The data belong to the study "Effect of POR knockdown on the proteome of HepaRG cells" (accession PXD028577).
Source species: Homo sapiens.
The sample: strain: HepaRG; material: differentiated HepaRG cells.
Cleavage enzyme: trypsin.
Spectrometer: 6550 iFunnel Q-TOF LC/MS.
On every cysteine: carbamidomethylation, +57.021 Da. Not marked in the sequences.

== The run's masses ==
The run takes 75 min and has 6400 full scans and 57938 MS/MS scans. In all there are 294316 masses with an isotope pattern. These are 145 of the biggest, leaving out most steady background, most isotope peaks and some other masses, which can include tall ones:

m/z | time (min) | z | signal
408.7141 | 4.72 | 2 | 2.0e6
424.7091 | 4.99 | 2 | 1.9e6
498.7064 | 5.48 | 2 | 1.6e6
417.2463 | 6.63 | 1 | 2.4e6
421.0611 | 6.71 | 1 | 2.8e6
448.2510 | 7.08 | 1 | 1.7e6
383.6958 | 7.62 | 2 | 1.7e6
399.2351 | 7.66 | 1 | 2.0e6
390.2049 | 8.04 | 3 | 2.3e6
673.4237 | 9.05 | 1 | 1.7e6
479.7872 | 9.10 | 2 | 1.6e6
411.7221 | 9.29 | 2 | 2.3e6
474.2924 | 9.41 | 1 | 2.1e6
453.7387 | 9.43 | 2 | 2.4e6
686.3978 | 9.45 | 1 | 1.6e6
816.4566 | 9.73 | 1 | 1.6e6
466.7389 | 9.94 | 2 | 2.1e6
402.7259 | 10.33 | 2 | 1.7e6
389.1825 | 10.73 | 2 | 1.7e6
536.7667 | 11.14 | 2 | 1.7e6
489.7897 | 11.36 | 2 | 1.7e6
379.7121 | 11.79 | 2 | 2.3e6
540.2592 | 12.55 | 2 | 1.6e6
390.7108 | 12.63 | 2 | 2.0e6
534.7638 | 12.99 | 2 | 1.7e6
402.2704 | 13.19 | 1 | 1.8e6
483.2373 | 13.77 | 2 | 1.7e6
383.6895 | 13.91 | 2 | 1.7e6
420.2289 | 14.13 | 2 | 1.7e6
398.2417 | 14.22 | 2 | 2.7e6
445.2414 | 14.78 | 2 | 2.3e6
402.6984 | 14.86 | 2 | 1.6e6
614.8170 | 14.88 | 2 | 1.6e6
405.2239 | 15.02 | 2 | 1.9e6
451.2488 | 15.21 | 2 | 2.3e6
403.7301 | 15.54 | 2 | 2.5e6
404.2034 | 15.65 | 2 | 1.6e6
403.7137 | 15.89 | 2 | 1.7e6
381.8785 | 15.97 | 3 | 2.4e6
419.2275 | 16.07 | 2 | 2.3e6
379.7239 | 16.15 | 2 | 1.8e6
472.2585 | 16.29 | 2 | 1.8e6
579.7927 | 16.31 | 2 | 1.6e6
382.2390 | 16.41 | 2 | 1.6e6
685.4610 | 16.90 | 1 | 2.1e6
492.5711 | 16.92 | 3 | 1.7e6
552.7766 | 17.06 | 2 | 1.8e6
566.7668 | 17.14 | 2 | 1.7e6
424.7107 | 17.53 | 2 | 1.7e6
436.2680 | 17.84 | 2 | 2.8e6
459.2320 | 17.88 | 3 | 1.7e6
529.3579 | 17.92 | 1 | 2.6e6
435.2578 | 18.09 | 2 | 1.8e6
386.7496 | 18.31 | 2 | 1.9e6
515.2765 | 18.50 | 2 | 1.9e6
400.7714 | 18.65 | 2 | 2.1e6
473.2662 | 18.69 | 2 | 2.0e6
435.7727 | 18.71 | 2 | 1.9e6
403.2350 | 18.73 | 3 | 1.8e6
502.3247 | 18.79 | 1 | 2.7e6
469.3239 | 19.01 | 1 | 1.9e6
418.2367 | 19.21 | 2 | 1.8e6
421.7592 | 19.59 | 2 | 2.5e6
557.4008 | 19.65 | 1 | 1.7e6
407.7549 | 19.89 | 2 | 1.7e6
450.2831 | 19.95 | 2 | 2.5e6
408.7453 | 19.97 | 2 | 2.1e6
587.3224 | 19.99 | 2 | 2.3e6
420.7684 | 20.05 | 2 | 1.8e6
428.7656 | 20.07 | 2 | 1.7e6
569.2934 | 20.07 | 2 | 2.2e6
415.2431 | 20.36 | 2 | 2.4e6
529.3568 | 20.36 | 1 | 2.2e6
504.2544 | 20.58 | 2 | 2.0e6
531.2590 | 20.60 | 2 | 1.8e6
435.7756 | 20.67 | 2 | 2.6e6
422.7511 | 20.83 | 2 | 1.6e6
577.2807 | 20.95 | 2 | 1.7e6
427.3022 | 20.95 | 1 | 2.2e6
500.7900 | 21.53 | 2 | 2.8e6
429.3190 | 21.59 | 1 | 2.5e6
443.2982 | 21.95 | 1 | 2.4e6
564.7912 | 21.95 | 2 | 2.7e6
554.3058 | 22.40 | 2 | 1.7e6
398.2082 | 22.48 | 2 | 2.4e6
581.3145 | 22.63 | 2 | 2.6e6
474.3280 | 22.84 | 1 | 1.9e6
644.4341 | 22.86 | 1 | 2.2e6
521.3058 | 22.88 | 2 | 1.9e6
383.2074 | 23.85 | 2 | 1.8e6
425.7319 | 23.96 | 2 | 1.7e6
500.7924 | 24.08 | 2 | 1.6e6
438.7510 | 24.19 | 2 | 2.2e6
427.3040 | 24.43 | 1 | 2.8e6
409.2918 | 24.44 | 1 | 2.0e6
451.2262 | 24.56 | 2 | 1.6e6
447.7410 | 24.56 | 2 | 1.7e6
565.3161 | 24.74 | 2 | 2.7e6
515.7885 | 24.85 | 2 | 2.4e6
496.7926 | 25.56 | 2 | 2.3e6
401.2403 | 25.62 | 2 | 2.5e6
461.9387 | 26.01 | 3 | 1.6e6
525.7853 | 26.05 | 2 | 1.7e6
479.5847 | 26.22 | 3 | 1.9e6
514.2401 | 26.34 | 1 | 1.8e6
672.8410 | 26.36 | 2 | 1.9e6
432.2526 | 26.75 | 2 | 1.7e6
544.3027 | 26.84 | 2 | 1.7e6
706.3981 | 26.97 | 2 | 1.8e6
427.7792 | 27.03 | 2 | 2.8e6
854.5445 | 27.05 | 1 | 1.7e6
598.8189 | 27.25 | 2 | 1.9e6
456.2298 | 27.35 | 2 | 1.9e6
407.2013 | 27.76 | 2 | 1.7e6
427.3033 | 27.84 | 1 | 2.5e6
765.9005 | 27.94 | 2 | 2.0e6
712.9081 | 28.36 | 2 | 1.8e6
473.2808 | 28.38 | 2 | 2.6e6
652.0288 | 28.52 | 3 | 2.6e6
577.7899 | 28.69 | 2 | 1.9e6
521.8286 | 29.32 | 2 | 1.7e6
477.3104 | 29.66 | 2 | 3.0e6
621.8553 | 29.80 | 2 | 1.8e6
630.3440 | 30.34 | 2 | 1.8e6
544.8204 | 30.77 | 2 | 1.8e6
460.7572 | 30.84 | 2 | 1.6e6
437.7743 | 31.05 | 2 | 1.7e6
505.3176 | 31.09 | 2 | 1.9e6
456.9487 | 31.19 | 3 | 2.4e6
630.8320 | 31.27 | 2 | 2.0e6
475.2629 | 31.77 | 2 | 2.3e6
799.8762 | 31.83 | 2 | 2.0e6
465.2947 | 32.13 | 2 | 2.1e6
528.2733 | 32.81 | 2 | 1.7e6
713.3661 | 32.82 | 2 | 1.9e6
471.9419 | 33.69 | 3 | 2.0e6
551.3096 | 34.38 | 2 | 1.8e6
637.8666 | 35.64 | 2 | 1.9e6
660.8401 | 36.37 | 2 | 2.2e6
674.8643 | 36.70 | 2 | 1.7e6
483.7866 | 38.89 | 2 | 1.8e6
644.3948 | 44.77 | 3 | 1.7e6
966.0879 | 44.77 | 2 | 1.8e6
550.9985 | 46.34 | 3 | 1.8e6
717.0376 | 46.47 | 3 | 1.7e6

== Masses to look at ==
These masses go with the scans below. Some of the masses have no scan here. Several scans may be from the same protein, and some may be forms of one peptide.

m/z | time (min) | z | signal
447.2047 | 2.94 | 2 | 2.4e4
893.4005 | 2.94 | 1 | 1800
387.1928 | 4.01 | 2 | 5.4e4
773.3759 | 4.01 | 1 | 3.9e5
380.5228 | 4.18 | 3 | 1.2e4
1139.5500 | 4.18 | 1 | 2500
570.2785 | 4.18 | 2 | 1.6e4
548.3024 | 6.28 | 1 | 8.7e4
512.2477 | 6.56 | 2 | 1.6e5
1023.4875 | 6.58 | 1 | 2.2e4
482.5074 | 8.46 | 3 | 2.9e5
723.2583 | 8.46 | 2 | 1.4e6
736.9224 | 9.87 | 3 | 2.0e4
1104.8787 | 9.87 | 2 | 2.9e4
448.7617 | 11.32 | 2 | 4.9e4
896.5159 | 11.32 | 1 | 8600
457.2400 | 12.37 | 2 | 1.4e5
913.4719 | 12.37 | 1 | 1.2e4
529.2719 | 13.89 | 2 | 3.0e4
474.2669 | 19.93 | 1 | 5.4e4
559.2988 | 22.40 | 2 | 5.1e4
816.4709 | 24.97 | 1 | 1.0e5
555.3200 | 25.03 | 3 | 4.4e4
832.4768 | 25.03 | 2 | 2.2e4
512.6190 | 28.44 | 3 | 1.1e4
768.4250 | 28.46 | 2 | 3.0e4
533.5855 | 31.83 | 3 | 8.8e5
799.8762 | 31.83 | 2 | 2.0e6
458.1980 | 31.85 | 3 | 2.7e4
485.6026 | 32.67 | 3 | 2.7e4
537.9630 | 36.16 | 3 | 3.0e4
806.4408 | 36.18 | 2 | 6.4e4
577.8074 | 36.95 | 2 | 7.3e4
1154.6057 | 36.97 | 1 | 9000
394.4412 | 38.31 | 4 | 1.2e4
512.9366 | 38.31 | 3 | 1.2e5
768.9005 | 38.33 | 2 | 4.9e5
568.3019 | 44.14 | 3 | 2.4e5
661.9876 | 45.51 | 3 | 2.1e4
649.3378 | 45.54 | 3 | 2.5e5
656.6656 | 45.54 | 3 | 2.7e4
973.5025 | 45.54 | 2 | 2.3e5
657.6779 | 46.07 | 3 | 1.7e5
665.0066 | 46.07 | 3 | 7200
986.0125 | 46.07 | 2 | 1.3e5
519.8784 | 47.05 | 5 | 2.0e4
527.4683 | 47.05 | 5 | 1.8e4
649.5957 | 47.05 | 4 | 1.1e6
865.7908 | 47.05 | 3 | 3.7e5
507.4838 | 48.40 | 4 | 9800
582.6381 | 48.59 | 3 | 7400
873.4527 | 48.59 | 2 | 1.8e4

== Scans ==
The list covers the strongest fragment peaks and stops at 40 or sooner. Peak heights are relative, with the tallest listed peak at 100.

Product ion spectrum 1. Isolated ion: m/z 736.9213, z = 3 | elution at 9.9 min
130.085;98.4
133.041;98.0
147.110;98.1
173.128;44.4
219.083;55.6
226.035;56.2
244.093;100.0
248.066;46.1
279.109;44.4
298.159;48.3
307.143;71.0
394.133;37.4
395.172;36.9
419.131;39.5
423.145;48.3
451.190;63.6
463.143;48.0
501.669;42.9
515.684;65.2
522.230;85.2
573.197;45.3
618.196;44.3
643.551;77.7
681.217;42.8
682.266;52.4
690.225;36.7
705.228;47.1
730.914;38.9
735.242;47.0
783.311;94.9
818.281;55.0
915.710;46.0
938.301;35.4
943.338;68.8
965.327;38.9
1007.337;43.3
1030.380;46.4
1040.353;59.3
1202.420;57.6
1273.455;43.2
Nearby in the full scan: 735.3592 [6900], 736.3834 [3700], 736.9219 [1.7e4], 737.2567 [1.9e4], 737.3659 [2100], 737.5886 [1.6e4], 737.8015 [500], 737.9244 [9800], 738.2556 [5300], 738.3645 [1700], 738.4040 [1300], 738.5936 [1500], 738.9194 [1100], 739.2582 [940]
Peak assignments: 147.110: y1 +K; 307.143: y2 +C; 451.190: y4 +GS; 522.230: y5 +A; 682.266: y6 +C; 783.311: y7 +T; 943.338: y8 +C; 1030.380: y9 +S; 515.684: y9++; 573.197: y10++ +D; 1202.420: y11 +G; 1273.455: y12 +A; 618.196: b5; 705.228: b6 +S; 1007.337: b9 +CAA; 130.085: y1-NH3; 219.083: a2; 730.914: parent-H2O+++; 244.093: internal AGD; 690.225: internal PNCSCA; 133.041: Imm-C(cam)
Ranking:
1) MDPNCSCAAGDSCTCAGSCK: confident

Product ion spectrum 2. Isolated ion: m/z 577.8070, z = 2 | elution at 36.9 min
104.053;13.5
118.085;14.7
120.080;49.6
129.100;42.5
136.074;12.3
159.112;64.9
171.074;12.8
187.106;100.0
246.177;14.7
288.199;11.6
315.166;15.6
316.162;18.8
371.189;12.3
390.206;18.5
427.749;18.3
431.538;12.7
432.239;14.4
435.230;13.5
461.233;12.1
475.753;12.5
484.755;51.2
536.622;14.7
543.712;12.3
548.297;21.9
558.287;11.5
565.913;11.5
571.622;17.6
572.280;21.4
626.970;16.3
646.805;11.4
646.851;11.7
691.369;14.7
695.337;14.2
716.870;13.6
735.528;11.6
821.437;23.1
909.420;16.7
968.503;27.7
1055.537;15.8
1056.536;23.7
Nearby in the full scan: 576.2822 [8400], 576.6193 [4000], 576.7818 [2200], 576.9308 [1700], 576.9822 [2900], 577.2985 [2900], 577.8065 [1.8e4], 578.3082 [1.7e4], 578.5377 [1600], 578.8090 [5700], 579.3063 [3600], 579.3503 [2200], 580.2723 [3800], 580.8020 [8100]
Peak assignments: 118.085: y1 +V; 246.177: y2 +K; 432.239: y4 +AD; 821.437: y7 +ELF; 968.503: y8 +F; 484.755: y8++; 1055.537: y9 +S; 187.106: b2 +VS; 909.420: b8; 475.753: y8-H2O++; 316.162: b3-H2O; 558.287: b5-H2O; 159.112: a2; 315.166: internal ADK; 461.233: internal ELFA; 120.080: Imm-F
Ranking:
1) VSFELFADKV: confident

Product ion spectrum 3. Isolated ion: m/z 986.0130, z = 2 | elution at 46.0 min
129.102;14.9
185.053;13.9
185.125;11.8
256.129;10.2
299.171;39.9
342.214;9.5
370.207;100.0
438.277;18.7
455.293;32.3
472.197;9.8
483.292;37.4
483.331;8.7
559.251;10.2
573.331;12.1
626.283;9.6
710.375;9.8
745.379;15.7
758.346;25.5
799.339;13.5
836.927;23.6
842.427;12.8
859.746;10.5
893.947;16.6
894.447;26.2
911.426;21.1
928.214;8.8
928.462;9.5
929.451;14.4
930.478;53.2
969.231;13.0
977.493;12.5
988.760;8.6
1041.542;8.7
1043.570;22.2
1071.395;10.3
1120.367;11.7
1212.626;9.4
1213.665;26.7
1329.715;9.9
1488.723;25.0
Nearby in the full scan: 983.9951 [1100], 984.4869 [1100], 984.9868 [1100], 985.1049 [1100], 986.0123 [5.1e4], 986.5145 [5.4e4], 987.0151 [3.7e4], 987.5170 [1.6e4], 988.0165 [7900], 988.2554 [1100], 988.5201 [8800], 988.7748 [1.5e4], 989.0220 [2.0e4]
Peak assignments: 573.331: y5; 930.478: y8 +DEL; 1043.570: y9 +I; 1213.665: y11 +GL; 1488.723: y13 +CD; 836.927: y15++ +AL; 893.947: y16++ +N; 185.125: b2 +AL; 299.171: b3 +N; 370.207: b4 +A; 483.292: b5 +L; 758.346: b7 +CD; 928.462: b9 +GL; 1041.542: b10 +I; 129.102: y1-H2O; 626.283: b6-NH3; 911.426: b9-NH3; 342.214: a4; 455.293: a5; 977.493: parent-NH3++; 472.197: internal DELN; 894.447: y16++ 13C
Ranking:
1) ALNALCDGLIDELNQALK: fairly confident

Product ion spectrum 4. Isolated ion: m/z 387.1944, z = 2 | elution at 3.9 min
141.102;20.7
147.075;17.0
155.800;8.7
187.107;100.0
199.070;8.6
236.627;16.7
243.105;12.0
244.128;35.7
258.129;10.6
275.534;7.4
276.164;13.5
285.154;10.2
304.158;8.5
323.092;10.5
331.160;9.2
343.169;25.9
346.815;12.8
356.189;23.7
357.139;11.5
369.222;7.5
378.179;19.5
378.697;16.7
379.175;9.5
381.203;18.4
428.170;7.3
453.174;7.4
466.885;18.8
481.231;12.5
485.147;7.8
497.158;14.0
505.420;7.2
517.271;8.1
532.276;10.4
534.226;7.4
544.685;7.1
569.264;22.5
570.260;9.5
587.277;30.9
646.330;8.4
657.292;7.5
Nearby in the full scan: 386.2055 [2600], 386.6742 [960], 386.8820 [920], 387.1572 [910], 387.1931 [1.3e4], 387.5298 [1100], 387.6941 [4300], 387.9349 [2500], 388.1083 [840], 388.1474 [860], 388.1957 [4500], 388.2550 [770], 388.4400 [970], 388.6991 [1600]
Peak assignments: 187.107: y2 +PA; 244.128: y3 +G; 331.160: y4 +S; 356.189: b3 +VQQ; 587.277: b6 +SSG; 569.264: b6-H2O
Ranking:
1) VQQSSGPA: confident

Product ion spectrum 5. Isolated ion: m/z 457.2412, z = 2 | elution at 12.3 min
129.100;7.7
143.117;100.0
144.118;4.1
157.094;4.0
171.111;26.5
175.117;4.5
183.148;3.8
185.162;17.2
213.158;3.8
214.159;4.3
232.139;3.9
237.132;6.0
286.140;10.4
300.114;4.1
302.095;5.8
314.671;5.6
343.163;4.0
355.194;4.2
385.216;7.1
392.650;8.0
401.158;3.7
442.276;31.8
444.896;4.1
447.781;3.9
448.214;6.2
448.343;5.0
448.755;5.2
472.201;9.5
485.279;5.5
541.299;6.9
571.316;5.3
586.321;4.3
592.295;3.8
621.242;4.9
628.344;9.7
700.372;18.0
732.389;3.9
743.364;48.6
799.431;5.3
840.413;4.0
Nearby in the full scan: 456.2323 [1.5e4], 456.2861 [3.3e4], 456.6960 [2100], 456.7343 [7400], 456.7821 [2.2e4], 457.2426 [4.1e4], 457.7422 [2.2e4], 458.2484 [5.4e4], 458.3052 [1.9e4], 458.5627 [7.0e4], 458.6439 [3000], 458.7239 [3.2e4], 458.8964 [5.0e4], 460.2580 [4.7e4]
Peak assignments: 175.117: y1 +R; 232.139: y2 +G; 442.276: y4 +PL; 571.316: y5 +E; 628.344: y6 +G; 314.671: y6++; 743.364: y7 +D; 171.111: b2 +AV; 286.140: b3 +D; 343.163: b4 +G; 472.201: b5 +E; 143.117: a2; 302.095: internal DGE
Ranking:
1) AVDGEPLGR: confident

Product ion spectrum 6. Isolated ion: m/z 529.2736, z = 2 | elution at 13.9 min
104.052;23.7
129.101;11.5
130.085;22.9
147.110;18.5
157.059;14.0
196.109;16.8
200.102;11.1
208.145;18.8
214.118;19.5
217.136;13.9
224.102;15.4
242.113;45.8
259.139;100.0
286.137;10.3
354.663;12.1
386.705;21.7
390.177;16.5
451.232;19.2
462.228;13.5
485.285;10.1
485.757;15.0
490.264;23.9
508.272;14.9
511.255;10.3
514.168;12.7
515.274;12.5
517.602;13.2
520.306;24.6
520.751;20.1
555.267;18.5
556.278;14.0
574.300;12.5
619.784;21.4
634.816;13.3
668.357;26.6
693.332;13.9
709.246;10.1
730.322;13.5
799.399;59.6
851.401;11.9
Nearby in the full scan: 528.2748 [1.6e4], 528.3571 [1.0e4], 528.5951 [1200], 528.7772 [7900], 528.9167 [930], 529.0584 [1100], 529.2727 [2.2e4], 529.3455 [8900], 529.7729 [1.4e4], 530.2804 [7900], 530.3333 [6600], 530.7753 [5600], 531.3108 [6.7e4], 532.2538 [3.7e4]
Peak assignments: 147.110: y1 +K; 555.267: y5; 668.357: y6 +I; 799.399: y7 +M; 485.757: y8++ +K(carb); 259.139: b2 +SK(carb); 390.177: b3 +M; 129.101: y1-H2O; 130.085: y1-NH3; 242.113: b2-NH3; 520.751: parent-NH3++; 104.052: Imm-M
Ranking:
1) SK(carb)MIYASSK: leaning
2) (carb)-SKMIYASSK: doubtful

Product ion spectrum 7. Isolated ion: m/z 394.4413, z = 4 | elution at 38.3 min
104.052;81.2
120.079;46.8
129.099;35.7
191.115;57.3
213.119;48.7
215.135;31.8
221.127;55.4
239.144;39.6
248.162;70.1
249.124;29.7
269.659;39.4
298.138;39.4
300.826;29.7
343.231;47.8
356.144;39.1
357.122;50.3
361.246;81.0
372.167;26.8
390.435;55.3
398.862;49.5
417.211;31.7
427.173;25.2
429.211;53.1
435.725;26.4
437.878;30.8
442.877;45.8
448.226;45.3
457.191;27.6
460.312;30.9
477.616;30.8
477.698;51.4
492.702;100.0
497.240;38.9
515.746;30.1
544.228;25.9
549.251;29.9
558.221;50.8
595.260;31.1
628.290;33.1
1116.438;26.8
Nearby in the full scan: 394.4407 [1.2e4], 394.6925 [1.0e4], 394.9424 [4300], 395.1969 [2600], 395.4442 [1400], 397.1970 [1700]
Peak assignments: 248.162: y2 +TK; 361.246: y3 +L; 460.312: y4 +V; 628.290: y11++; 249.124: b2 +TF; 417.211: b4 +AP; 343.231: y3-H2O; 221.127: a2; 298.138: internal APE; 104.052: Imm-M; 120.079: Imm-F
Ranking:
1) TFAPEEISAMVLTK with a calcium ion in place of two protons (+37.947 Da) (unlocalised): tentative

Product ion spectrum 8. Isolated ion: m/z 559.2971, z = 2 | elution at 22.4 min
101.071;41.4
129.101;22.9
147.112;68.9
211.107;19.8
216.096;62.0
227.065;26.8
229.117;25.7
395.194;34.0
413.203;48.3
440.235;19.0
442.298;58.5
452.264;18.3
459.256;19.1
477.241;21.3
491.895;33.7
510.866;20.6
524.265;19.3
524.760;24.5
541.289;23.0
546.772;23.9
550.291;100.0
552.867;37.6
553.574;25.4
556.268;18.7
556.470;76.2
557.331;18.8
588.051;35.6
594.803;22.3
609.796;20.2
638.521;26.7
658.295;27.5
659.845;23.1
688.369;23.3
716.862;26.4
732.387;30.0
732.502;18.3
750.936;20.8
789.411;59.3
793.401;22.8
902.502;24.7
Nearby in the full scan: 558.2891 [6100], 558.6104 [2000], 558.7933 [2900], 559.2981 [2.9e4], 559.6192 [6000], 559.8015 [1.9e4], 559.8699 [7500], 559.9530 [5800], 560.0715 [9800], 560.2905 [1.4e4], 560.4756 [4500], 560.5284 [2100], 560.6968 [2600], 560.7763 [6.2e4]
Peak assignments: 147.112: y1 +K; 442.298: y4 +PVV; 557.331: y5 +D; 688.369: y6 +M; 789.411: y7 +T; 902.502: y8 +L; 216.096: b2 +QS; 129.101: y1-H2O; 413.203: b4-NH3; 101.071: a1; 550.291: parent-H2O++
Ranking:
1) QSLTMDPVVK: confident

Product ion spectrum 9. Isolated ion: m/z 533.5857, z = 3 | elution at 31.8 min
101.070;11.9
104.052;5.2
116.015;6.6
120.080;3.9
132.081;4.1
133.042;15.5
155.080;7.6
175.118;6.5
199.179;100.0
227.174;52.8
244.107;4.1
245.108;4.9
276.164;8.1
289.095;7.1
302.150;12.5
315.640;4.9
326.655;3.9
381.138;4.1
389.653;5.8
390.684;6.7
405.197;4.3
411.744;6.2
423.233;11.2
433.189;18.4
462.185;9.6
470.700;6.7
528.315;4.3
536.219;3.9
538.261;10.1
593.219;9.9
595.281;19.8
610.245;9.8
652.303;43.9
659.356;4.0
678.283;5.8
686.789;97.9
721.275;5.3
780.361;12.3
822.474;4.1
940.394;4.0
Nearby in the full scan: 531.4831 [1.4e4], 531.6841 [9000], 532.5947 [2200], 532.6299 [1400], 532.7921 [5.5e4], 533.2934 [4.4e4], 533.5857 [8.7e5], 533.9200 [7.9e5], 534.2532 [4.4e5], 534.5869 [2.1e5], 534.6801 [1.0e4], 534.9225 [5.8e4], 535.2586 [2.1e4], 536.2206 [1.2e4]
Peak assignments: 175.118: y1 +R; 276.164: y2 +T; 423.233: y3 +F; 538.261: y4 +D; 595.281: y5 +G; 652.303: y6 +G; 326.655: y6++; 780.361: y7 +Q; 390.684: y7++; 940.394: y8 +C; 470.700: y8++; 536.219: y9++ +M; 686.789: y12++ +PGF; 227.174: b2 +II; 528.315: b5 +PGF; 659.356: b6 +M; 462.185: y8-NH3++; 678.283: y12-NH3++; 199.179: a2; 155.080: internal PG; 289.095: internal CQ; 302.150: internal PGF; 433.189: internal PGFM; 593.219: internal PGFMC; 721.275: internal PGFMCQ; 101.070: Imm-Q; 104.052: Imm-M; 120.080: Imm-F; 133.042: Imm-C(cam)
Ranking:
1) IIPGFMCQGGDFTR: confident

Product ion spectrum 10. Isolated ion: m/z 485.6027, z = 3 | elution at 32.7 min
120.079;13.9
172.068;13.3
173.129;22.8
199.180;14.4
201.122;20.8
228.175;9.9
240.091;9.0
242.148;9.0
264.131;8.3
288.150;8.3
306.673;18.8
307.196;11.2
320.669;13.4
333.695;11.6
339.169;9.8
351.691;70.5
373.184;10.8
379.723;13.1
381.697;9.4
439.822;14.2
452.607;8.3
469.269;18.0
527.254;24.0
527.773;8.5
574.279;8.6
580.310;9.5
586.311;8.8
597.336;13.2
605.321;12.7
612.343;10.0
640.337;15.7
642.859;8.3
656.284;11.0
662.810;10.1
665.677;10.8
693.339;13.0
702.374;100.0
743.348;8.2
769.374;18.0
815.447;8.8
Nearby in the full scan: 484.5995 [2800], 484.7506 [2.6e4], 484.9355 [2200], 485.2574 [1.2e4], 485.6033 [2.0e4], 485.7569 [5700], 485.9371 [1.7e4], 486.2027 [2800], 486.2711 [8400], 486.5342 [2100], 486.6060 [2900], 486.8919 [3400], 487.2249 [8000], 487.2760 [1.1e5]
Peak assignments: 605.321: y7; 702.374: y8 +P; 351.691: y8++; 172.068: b2 +(carb)-GA; 527.254: b5 +LQN; 640.337: b6 +I; 201.122: y2-NH3; 612.343: a6
Ranking:
1) (carb)-GALQNIIPASTGAAK: doubtful

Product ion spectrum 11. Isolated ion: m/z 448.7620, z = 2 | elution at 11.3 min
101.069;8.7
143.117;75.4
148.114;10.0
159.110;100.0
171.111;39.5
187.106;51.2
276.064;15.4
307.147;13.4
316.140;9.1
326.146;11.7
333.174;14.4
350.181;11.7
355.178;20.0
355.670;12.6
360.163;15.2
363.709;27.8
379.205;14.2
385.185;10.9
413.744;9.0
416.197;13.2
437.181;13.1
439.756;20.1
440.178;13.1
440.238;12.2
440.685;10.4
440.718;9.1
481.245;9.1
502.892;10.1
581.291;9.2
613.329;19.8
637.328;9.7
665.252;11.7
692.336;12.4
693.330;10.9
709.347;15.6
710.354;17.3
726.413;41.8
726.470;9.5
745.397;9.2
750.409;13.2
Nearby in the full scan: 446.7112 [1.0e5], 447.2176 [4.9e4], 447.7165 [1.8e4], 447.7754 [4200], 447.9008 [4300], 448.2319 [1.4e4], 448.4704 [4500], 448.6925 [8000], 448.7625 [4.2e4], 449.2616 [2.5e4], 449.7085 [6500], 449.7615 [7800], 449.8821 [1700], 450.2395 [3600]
Peak assignments: 613.329: y5; 726.413: y6 +I; 363.709: y6++; 171.111: b2 +AV; 637.328: b6; 750.409: b7 +I; 143.117: a2; 439.756: parent-H2O++
Ranking:
1) AVIDHTIK: fairly confident

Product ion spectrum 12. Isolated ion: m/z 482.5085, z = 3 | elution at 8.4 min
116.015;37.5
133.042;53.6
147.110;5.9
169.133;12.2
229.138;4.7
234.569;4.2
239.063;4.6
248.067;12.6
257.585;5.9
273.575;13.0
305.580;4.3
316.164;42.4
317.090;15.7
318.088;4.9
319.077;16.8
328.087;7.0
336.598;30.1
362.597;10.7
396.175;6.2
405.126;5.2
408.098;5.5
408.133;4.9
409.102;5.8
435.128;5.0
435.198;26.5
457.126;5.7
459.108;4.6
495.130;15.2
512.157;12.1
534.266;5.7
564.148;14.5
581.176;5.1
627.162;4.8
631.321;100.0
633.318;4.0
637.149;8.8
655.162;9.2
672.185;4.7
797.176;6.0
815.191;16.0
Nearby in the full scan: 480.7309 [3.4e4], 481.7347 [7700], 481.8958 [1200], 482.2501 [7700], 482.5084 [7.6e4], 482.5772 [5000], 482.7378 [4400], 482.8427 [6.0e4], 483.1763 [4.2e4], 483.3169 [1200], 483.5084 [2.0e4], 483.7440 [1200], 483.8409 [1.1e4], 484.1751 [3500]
Peak assignments: 147.110: y1 +K; 435.198: y4 +GCA; 534.266: y5 +V; 631.321: y6 +P; 316.164: y6++; 396.175: y7++ +C; 248.067: b2 +SC; 408.098: b3 +C; 495.130: b4 +S; 655.162: b5 +C; 815.191: b6 +C; 637.149: b5-H2O; 797.176: b6-H2O; 627.162: a5; 133.042: Imm-C(cam)
Ranking:
1) SCCSCCPVGCAK: confident

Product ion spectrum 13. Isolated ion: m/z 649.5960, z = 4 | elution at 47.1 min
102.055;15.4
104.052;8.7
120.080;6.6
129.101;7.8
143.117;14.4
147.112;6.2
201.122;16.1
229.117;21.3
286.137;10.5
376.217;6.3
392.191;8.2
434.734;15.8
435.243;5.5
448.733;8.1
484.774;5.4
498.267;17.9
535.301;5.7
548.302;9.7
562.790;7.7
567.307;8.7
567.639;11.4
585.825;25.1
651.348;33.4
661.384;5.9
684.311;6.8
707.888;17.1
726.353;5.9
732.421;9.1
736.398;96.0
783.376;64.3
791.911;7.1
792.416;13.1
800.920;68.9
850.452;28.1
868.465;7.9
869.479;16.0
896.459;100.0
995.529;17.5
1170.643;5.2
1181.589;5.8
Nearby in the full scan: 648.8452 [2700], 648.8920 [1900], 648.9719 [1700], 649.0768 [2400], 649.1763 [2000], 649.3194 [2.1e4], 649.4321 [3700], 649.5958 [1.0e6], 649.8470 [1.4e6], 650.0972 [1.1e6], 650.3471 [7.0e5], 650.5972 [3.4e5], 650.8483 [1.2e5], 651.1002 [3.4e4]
Peak assignments: 147.112: y1 +K; 376.217: y3 +TQ; 548.302: y5 +TA; 661.384: y6 +I; 732.421: y7 +A; 869.479: y8 +H; 435.243: y8++; 484.774: y9++ +V; 535.301: y10++ +T; 1170.643: y11 +T; 585.825: y11++; 651.348: y12++ +M; 707.888: y13++ +L; 736.398: y14++ +G; 800.920: y15++ +E; 850.452: y16++ +V; 567.307: y16+++; 726.353: b6; 783.376: b7 +G; 392.191: b7++; 896.459: b8 +I; 448.733: b8++; 995.529: b9 +V; 498.267: b9++; 562.790: b10++ +E; 1181.589: b11 +G; 129.101: y1-H2O; 791.911: y15-H2O++; 868.465: a8; 201.122: internal TV; 229.117: internal VE; 286.137: internal VEG; 102.055: Imm-E; 104.052: Imm-M; 120.080: Imm-F; 567.639: y16+++ 13C; 792.416: y15-H2O++ 13C
Ranking:
1) VIHDNFGIVEGLMTTVHAITATQK: confident

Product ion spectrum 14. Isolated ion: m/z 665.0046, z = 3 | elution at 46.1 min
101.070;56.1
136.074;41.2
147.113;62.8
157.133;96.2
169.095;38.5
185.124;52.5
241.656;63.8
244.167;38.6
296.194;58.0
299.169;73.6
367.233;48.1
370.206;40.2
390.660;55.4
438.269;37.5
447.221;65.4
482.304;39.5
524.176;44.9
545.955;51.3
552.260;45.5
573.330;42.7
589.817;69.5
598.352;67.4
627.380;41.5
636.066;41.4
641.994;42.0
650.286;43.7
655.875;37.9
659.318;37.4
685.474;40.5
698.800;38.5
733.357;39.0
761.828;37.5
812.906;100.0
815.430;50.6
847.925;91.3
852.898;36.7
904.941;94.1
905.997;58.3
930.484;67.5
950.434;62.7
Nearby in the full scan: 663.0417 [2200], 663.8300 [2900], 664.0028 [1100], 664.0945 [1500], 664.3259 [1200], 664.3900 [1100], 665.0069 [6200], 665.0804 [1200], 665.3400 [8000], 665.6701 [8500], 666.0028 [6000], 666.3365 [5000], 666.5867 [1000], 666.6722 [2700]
Peak assignments: 147.113: y1 +K; 573.330: y5; 930.484: y8 +DEL; 847.925: y15++; 904.941: y16++ +N; 299.169: b3 +ALN; 370.206: b4 +A; 950.434: b9; 157.133: a2; 659.318: parent-NH3+++; 101.070: Imm-Q
Ranking:
1) ALNALCDGLIDELNQALK and a sodium ion in place of a proton (+21.982 Da), position not fixed by the fragments: tentative

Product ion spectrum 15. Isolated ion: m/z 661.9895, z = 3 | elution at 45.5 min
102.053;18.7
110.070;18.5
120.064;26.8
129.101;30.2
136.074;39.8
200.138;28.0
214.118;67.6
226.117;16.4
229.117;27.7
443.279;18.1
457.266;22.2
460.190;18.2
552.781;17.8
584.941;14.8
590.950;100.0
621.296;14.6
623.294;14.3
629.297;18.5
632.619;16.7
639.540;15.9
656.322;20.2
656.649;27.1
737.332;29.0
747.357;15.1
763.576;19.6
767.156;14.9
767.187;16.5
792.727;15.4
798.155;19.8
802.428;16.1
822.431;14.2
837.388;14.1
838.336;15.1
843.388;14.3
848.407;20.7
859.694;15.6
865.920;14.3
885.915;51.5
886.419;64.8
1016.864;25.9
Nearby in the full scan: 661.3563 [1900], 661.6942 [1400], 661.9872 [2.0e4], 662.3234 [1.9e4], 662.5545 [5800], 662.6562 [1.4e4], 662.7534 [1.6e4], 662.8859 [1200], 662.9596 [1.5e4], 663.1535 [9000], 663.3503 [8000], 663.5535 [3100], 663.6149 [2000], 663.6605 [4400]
Peak assignments: no ion series assigned
Ranking: no confident match

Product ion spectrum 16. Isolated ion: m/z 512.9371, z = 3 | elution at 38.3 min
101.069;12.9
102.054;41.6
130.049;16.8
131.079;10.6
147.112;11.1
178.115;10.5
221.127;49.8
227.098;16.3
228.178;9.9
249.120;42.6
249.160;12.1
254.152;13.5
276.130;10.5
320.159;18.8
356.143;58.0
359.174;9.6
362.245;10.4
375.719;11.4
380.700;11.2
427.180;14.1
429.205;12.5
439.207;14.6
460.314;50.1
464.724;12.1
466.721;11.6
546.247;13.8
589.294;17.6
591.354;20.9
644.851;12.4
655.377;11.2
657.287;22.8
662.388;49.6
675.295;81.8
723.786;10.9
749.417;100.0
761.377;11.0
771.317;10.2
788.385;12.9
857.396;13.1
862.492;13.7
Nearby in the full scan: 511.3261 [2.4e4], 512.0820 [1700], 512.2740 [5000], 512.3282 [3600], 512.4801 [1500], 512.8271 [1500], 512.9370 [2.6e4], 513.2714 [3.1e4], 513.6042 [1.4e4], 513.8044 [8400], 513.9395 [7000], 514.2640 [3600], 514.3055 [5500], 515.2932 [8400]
Peak assignments: 147.112: y1 +K; 460.314: y4 +VLT; 591.354: y5 +M; 662.388: y6 +A; 749.417: y7 +S; 862.492: y8 +I; 644.851: y12++; 249.120: b2 +TF; 320.159: b3 +A; 546.247: b5 +PE; 675.295: b6 +E; 788.385: b7 +I; 657.287: b6-H2O; 857.396: b8-H2O; 221.127: a2; 356.143: internal PEE; 427.180: internal APEE; 102.054: Imm-E
Ranking:
1) TFAPEEISAMVLTK: confident

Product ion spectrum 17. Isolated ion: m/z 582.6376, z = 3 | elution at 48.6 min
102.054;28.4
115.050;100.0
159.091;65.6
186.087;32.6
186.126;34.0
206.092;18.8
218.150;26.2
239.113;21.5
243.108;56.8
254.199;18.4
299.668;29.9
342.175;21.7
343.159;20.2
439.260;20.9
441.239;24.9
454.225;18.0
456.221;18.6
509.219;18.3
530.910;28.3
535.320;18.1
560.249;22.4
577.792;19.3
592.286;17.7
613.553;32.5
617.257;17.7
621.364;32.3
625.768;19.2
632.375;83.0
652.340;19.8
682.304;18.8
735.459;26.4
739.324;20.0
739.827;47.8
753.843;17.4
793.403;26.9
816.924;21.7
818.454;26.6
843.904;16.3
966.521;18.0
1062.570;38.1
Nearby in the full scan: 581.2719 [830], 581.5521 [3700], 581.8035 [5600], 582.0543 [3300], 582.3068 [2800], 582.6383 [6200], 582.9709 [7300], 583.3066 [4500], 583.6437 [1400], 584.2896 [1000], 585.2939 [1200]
Peak assignments: 218.150: y2 +AK; 535.320: y5 +GLF; 632.375: y6 +P; 818.454: y7 +W; 1062.570: y9 +PF; 115.050: b1 +(carb)-A; 186.087: b2 +A; 243.108: b3 +G; 342.175: b4 +V; 456.221: b5 +N; 343.159: internal NVE; 560.249: internal EPFW; 102.054: Imm-E; 159.091: Imm-W
Ranking:
1) (carb)-AAGVNVEPFWPGLFAK: fairly confident

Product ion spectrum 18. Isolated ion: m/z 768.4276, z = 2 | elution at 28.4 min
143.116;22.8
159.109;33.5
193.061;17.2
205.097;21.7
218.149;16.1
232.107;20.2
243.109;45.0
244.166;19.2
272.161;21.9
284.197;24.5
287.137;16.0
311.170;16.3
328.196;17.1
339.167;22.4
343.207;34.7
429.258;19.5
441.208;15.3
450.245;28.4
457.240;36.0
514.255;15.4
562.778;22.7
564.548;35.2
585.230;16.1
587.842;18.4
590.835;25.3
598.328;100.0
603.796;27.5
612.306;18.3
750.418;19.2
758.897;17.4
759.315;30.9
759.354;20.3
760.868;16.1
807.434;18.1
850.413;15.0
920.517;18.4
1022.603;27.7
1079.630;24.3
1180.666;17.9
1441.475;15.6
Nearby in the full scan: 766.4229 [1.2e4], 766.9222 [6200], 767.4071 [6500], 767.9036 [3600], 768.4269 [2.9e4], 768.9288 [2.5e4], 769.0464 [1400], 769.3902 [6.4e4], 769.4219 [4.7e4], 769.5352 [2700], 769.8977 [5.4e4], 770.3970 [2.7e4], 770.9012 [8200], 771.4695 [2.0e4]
Peak assignments: 343.207: y3 +PAR; 598.328: y6 +PGT; 1022.603: y10; 1079.630: y11 +G; 1180.666: y12 +T; 590.835: y12++; 243.109: b3 +GQG; 457.240: b5 +LT; 514.255: b6 +G; 339.167: b4-NH3; 807.434: b9-H2O; 920.517: b10-H2O; 272.161: internal GLT
Ranking:
1) GQGLTGPTLLPGTPAR: fairly confident

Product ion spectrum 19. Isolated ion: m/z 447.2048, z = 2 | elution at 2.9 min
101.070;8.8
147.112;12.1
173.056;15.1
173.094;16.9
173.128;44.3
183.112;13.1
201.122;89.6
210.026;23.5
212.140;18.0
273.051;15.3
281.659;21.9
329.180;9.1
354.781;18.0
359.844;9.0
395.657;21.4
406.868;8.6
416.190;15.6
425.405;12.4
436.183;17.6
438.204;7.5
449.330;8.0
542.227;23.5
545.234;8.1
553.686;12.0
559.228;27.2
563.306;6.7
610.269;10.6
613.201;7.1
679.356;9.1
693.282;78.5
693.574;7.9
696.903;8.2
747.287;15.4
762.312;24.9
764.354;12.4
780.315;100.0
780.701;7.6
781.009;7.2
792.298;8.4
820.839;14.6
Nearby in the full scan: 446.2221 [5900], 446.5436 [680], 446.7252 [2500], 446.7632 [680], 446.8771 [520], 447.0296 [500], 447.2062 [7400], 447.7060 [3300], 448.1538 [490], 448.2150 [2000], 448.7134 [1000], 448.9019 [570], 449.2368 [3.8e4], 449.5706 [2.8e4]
Peak assignments: 147.112: y1 +K; 436.183: y3 +CE; 693.282: y5 +QE; 780.315: y6 +S; 201.122: b2 +LS; 329.180: b3 +Q; 747.287: b6 +ECE; 762.312: y6-H2O; 183.112: b2-H2O; 173.128: a2; 101.070: Imm-Q
Ranking:
1) LSQECEK: fairly confident

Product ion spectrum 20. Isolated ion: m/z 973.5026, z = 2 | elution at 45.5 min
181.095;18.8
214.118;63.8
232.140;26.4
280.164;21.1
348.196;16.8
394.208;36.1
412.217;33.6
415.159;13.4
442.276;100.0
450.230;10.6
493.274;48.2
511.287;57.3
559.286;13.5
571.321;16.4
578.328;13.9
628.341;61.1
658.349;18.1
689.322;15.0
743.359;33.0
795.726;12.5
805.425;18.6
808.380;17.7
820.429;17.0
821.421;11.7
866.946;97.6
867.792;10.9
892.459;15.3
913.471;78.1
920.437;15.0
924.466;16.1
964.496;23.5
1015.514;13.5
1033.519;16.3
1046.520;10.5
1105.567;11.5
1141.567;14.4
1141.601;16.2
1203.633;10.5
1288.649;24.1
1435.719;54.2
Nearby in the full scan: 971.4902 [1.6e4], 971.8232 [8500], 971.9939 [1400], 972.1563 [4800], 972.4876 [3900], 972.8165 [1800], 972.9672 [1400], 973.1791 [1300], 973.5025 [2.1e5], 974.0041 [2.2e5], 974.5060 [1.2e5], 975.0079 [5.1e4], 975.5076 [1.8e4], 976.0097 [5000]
Against scan 5, the neutral mass is about 1032.52 Da heavier. Recurring here: that scan's y2, y4, y5, y6 and y7. Shifted by that mass: that scan's b2 to 1203.633 (b11 here).
Peak assignments: 232.140: y2 +GR; 442.276: y4 +PL; 571.321: y5 +E; 628.341: y6 +G; 743.359: y7 +D; 913.471: y9 +AV; 1288.649: y12 +FDI; 1435.719: y13 +F; 866.946: y16++ +PTV; 214.118: b2 +VN; 412.217: b4 +PT; 511.287: b5 +V; 658.349: b6 +F; 805.425: b7 +F; 920.437: b8 +D; 1033.519: b9 +I; 1203.633: b11 +AV; 394.208: b4-H2O; 493.274: b5-H2O; 1015.514: b9-H2O; 892.459: a8; 964.496: parent-H2O++
Ranking:
1) VNPTVFFDIAVDGEPLGR: confident

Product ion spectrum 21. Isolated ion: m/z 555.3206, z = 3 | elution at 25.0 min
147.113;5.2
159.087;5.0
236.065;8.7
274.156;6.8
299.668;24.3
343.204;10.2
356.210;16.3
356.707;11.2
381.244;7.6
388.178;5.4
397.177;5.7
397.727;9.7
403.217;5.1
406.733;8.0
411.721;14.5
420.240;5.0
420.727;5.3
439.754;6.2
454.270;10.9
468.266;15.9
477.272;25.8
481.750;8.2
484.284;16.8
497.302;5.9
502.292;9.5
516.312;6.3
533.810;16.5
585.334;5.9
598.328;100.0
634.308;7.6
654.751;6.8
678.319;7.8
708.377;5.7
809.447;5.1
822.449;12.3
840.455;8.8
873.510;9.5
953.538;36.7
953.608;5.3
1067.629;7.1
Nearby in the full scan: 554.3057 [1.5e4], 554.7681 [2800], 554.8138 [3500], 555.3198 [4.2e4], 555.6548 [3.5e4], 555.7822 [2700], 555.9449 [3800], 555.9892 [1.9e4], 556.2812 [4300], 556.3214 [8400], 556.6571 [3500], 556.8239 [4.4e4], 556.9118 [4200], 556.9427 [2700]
Compared with scan 18, the neutral mass is about 128.10 Da heavier. Shared peaks include scan 18's y3 and y6. Moved by the same mass: that scan's b5 to 585.334 (b6 here).
Peak assignments: 343.204: y3 +PAR; 598.328: y6 +PGT; 299.668: y6++; 356.210: y7++ +L; 484.284: b5; 585.334: b6 +T; 840.455: b9 +GPT; 420.727: b9++; 953.538: b10 +L; 477.272: b10++; 533.810: b11++ +L; 454.270: y9-H2O++; 822.449: b9-H2O; 411.721: b9-H2O++; 468.266: b10-H2O++
Ranking:
1) KGQGLTGPTLLPGTPAR: fairly confident

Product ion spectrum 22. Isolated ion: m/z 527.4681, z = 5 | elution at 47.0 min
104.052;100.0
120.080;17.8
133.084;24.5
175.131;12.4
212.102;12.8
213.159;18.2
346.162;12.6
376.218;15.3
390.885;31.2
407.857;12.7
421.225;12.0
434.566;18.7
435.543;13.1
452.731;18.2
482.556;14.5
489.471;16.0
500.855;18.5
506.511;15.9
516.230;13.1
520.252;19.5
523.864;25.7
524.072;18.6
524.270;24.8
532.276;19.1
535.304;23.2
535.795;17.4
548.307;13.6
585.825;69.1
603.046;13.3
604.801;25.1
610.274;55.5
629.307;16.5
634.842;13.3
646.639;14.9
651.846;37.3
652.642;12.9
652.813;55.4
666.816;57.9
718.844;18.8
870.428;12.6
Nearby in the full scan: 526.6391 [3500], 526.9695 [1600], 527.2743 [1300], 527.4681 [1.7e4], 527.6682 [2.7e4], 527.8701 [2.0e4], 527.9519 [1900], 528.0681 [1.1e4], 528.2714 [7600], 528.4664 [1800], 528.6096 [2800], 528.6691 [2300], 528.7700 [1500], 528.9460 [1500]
Peak assignments: 376.218: y3 +TQK; 548.307: y5 +TA; 535.304: y10++; 585.825: y11++ +T; 390.885: y11+++; 434.566: y12+++ +M; 213.159: b2 +VI; 610.274: b11++; 666.816: b12++ +L; 523.864: parent-H2O^5; 524.072: parent-NH3^5; 104.052: Imm-M; 120.080: Imm-F; 524.270: parent-NH3^5 13C
Ranking:
1) VIHDNFGIVEGLMTTVHAITATQK plus a potassium ion in place of a proton (+37.956 Da), site not determined: tentative

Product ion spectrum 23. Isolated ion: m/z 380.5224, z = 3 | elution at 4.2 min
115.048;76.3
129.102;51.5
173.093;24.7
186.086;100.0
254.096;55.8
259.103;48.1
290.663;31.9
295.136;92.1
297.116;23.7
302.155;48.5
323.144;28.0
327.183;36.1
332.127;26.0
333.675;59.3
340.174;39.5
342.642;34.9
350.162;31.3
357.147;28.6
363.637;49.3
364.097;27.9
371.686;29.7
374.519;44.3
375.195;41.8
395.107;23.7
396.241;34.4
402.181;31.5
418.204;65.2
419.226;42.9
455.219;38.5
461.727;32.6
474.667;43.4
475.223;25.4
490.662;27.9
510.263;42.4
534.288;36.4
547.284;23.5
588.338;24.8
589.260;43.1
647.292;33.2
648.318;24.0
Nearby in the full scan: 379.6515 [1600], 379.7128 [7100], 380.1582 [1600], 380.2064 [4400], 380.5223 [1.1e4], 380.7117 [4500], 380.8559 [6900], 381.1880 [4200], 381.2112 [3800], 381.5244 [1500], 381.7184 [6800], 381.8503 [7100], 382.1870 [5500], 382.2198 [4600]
Peak assignments: 418.204: y4; 475.223: y5 +G; 589.260: y7 +GG; 295.136: y7++; 350.162: y9-H2O++; 374.519: parent-H2O+++
Ranking:
1) HSVVAGGGGGEGR: fairly confident

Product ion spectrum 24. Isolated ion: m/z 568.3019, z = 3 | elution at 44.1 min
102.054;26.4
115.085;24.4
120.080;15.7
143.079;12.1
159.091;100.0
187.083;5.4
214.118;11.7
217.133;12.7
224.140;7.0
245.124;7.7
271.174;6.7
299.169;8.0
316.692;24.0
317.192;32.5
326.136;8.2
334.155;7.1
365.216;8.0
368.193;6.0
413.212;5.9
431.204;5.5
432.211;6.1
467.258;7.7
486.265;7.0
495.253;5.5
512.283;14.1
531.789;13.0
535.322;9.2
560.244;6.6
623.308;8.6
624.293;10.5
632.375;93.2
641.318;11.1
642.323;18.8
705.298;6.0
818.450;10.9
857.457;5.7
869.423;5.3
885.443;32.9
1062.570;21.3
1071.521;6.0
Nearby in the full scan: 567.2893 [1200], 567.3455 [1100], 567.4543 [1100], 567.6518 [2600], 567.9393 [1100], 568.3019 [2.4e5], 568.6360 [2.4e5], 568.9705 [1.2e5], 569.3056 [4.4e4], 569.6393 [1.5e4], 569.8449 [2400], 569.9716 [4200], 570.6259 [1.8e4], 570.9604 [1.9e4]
Relative to scan 17, this peptide measures about 43.01 Da lighter. Shared peaks include that scan's y5, y6, y7 and y9. Shifted by that mass: that scan's b2 to 143.079, b4 to 299.169, b5 to 413.212.
Peak assignments: 365.216: y3 +FAK; 535.322: y5 +GL; 632.375: y6 +P; 316.692: y6++; 818.450: y7 +W; 1062.570: y9 +PF; 531.789: y9++; 143.079: b2 +AA; 299.169: b4 +GV; 413.212: b5 +N; 512.283: b6 +V; 641.318: b7 +E; 885.443: b9 +PF; 1071.521: b10 +W; 495.253: b6-NH3; 623.308: b7-H2O; 624.293: b7-NH3; 115.085: a2; 271.174: a4; 214.118: internal VN; 334.155: internal FW; 431.204: internal PFW; 486.265: internal PGLFA; 560.244: internal EPFW; 102.054: Imm-E; 120.080: Imm-F; 159.091: Imm-W
Ranking:
1) AAGVNVEPFWPGLFAK: confident

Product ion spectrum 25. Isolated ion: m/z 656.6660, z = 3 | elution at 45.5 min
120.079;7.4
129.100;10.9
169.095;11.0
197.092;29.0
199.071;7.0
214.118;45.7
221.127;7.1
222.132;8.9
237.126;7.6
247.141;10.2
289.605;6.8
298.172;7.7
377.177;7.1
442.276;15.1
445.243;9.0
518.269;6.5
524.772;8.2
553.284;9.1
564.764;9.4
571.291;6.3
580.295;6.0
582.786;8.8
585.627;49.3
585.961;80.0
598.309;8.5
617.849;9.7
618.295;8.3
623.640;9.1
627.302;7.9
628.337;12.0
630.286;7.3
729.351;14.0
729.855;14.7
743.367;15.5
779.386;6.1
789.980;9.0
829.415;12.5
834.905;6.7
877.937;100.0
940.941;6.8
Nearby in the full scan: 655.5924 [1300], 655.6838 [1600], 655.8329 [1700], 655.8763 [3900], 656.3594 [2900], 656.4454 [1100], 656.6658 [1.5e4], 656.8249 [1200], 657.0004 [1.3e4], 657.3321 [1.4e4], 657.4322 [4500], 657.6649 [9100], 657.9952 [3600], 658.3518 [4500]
Peak assignments: 442.276: y4; 628.337: y6 +GE; 524.772: y10++; 729.351: y13++ +FFD; 829.415: y15++ +TV; 877.937: y16++ +P; 585.627: y16+++; 623.640: y17+++ +N; 214.118: b2 +VN; 197.092: b2-NH3; 298.172: internal PTV; 445.243: internal PTVF; 120.079: Imm-F; 585.961: y16+++ 13C; 729.855: y13++ 13C
Ranking:
1) VNPTVFFDIAVDGEPLGR with a sodium ion in place of a proton (+21.982 Da); the site is not settled: tentative

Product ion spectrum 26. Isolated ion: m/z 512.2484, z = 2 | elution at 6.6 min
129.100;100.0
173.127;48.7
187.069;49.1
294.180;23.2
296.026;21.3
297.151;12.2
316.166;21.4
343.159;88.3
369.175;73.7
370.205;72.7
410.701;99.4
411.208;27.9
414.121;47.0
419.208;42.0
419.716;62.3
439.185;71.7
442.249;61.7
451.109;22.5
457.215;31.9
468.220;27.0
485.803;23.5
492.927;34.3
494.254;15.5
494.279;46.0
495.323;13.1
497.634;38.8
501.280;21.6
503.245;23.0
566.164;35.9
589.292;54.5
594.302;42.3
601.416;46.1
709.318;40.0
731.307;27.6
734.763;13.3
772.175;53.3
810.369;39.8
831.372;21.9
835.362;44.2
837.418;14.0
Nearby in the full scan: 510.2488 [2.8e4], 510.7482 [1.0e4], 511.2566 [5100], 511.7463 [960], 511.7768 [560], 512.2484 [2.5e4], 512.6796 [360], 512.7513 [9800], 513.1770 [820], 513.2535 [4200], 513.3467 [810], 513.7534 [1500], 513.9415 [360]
Peak assignments: 294.180: y2 +FK; 594.302: y4 +YH; 709.318: y5 +D; 837.418: y6 +K; 419.208: y6++; 187.069: b2 +AD; 439.185: b7++; 129.100: y1-H2O; 410.701: y6-NH3++; 468.220: y7-NH3++; 297.151: b3-H2O; 503.245: parent-H2O++
Ranking:
1) ADKDYHFK: confident

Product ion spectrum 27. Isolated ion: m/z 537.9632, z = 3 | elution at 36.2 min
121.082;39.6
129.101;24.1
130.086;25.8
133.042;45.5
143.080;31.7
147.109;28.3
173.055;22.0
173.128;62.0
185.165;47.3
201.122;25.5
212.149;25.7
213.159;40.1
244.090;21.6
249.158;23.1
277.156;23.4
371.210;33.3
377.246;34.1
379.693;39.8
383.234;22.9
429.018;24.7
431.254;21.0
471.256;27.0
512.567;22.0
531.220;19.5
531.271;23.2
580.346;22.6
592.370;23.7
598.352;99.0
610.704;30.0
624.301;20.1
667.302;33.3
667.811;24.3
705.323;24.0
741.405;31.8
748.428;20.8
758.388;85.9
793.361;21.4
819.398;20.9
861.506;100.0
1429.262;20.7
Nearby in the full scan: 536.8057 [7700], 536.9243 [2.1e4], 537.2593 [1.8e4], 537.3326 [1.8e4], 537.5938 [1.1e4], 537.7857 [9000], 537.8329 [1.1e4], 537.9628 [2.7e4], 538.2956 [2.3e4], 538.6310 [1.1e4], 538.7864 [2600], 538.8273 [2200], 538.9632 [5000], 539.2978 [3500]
Peak assignments: 147.109: y1 +K; 598.352: y6; 758.388: y7 +C; 379.693: y7++; 471.256: y14+++; 201.122: b2 +TV; 741.405: b8; 129.101: y1-H2O; 130.086: y1-NH3; 580.346: y6-H2O; 173.128: a2; 133.042: Imm-C(cam)
Ranking:
1) TVGAALDILCPSGPIK: fairly confident

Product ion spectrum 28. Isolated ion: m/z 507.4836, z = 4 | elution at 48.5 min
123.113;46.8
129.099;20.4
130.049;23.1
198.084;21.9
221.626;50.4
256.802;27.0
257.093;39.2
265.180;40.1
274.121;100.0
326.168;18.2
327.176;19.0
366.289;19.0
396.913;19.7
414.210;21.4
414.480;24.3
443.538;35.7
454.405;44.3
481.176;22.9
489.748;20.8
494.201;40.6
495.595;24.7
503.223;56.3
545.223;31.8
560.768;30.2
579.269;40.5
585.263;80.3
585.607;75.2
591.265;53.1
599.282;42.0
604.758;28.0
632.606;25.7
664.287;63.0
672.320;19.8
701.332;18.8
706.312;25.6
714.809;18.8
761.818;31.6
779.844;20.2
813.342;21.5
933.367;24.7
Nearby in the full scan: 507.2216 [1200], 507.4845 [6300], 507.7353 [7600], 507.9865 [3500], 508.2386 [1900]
Peak assignments: no ion series assigned
Ranking: no reliable match

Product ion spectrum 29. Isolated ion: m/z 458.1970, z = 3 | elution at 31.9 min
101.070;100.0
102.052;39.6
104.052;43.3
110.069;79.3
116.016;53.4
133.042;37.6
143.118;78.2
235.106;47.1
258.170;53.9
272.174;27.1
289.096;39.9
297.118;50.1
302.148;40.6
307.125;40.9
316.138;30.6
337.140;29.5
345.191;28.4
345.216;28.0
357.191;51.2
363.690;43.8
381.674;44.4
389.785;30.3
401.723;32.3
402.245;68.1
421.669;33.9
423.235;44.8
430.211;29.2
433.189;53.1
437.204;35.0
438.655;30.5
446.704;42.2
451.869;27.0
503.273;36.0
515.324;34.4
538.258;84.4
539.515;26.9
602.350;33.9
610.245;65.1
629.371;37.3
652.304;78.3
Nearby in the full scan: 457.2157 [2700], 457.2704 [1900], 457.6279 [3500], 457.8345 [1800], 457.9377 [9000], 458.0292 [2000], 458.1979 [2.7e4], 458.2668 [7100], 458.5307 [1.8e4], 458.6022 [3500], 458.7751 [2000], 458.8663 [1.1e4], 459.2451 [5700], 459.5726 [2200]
Compared with scan 9, this peptide measures about 226.17 Da lighter. The two peak together, so the shorter may have broken off the longer in the ion source. Shared peaks include scan 9's y3, y4 and y6. Shifted by that mass: that scan's b5 to 302.148 (b3 here), b6 to 433.189 (b4 here).
Peak assignments: 423.235: y3 +FTR; 538.258: y4 +D; 652.304: y6 +GG; 302.148: b3 +PGF; 433.189: b4 +M; 381.674: y7-H2O++; 101.070: Imm-Q; 104.052: Imm-M; 133.042: Imm-C(cam)
Ranking:
1) PGFMCQGGDFTR: leaning

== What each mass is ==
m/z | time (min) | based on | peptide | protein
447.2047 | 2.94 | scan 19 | LSQECEK | HSPA4
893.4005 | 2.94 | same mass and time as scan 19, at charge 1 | LSQECEK | HSPA4
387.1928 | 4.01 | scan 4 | VQQSSGPA | TIMM10
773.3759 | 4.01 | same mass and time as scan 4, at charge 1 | VQQSSGPA | TIMM10
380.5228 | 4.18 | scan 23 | HSVVAGGGGGEGR | LARP1
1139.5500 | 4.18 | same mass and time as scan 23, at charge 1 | HSVVAGGGGGEGR | LARP1
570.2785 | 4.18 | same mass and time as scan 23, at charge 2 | HSVVAGGGGGEGR | LARP1
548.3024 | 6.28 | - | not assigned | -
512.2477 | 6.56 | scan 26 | ADKDYHFK | NPM1
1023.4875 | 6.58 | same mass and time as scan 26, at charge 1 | ADKDYHFK | NPM1
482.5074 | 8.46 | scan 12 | SCCSCCPVGCAK | MT2A (or a close relative)
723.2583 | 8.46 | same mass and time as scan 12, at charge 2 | SCCSCCPVGCAK | MT2A (or a close relative)
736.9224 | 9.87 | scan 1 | MDPNCSCAAGDSCTCAGSCK | MT2A
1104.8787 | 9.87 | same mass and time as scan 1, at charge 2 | MDPNCSCAAGDSCTCAGSCK | MT2A
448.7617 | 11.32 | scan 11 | AVIDHTIK | EHHADH
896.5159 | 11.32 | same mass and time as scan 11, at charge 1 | AVIDHTIK | EHHADH
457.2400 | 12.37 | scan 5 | AVDGEPLGR | PPIA
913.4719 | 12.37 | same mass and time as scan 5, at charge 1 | AVDGEPLGR | PPIA
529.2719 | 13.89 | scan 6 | SK(carb)MIYASSK (site uncertain) | CFL1 (or a close relative)
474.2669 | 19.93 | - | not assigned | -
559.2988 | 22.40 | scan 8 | QSLTMDPVVK | HSPA4
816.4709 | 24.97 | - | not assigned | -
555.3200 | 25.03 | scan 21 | KGQGLTGPTLLPGTPAR | EHHADH
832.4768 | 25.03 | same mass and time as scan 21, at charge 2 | KGQGLTGPTLLPGTPAR | EHHADH
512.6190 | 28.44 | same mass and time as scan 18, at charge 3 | GQGLTGPTLLPGTPAR | EHHADH
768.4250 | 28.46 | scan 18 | GQGLTGPTLLPGTPAR | EHHADH
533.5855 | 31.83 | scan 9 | IIPGFMCQGGDFTR | PPIA (or a close relative)
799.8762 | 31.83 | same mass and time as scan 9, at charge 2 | IIPGFMCQGGDFTR | PPIA (or a close relative)
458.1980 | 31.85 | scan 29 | PGFMCQGGDFTR (uncertain) | PPIA (or a close relative), if the peptide is right
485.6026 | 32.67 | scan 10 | (carb)-GALQNIIPASTGAAK (only a guess) | GAPDH, if the peptide is right
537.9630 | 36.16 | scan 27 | TVGAALDILCPSGPIK | GLB1
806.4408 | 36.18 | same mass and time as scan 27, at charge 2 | TVGAALDILCPSGPIK | GLB1
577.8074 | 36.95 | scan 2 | VSFELFADKV | PPIA
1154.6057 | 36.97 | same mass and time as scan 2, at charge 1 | VSFELFADKV | PPIA
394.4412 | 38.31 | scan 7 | TFAPEEISAMVLTK and a calcium ion in place of two protons (+37.947 Da), position not fixed by the fragments (only a guess) | HSPA5, if the peptide is right
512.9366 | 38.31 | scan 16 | TFAPEEISAMVLTK | HSPA5
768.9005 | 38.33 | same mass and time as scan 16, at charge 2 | TFAPEEISAMVLTK | HSPA5
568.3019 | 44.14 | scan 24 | AAGVNVEPFWPGLFAK | RPLP1
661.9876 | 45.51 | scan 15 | not assigned | -
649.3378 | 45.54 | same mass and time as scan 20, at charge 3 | VNPTVFFDIAVDGEPLGR | PPIA
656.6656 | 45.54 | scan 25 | VNPTVFFDIAVDGEPLGR plus a sodium ion in place of a proton (+21.982 Da), site not determined (only a guess) | PPIA, if the peptide is right
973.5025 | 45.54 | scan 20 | VNPTVFFDIAVDGEPLGR | PPIA
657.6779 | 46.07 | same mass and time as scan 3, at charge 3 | ALNALCDGLIDELNQALK | ECHS1
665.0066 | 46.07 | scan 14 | ALNALCDGLIDELNQALK + a sodium ion in place of a proton (+21.982 Da) (site open) (only a guess) | ECHS1, if the peptide is right
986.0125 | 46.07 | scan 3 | ALNALCDGLIDELNQALK | ECHS1
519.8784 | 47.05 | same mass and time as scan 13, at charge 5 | VIHDNFGIVEGLMTTVHAITATQK | GAPDH
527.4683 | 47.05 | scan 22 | VIHDNFGIVEGLMTTVHAITATQK plus a potassium ion in place of a proton (+37.956 Da), site not determined (only a guess) | GAPDH, if the peptide is right
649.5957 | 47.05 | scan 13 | VIHDNFGIVEGLMTTVHAITATQK | GAPDH
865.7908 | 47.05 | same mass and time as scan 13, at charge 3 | VIHDNFGIVEGLMTTVHAITATQK | GAPDH
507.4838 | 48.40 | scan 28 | not assigned | -
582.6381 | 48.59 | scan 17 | (carb)-AAGVNVEPFWPGLFAK | RPLP1
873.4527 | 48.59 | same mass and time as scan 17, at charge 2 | (carb)-AAGVNVEPFWPGLFAK | RPLP1

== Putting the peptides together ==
- Scans 1 and 12: 2 peptides of Metallothionein-2 (MT2A, P02795). These scans cover residues 1-20 and 32-43 of its 61 residues. 1 of the peptides could also come from a close relative.
- Scans 2, 5, 9 and 20: 4 peptides of Peptidyl-prolyl cis-trans isomerase A (PPIA, P62937). These scans cover residues 2-29 and 56-69 of its 165 residues. 1 of the peptides could also come from a close relative. Scans 25 and 29 may belong here too.
- Scans 8 and 19: 2 peptides of Heat shock 70 kDa protein 4 (HSPA4, P34932). These scans cover residues 266-272 and 755-764 of its 840 residues.
- Scans 11, 18 and 21: 3 peptides of Peroxisomal bifunctional enzyme (EHHADH, Q08426). These scans cover residues 39-46 and 535-551 of its 723 residues.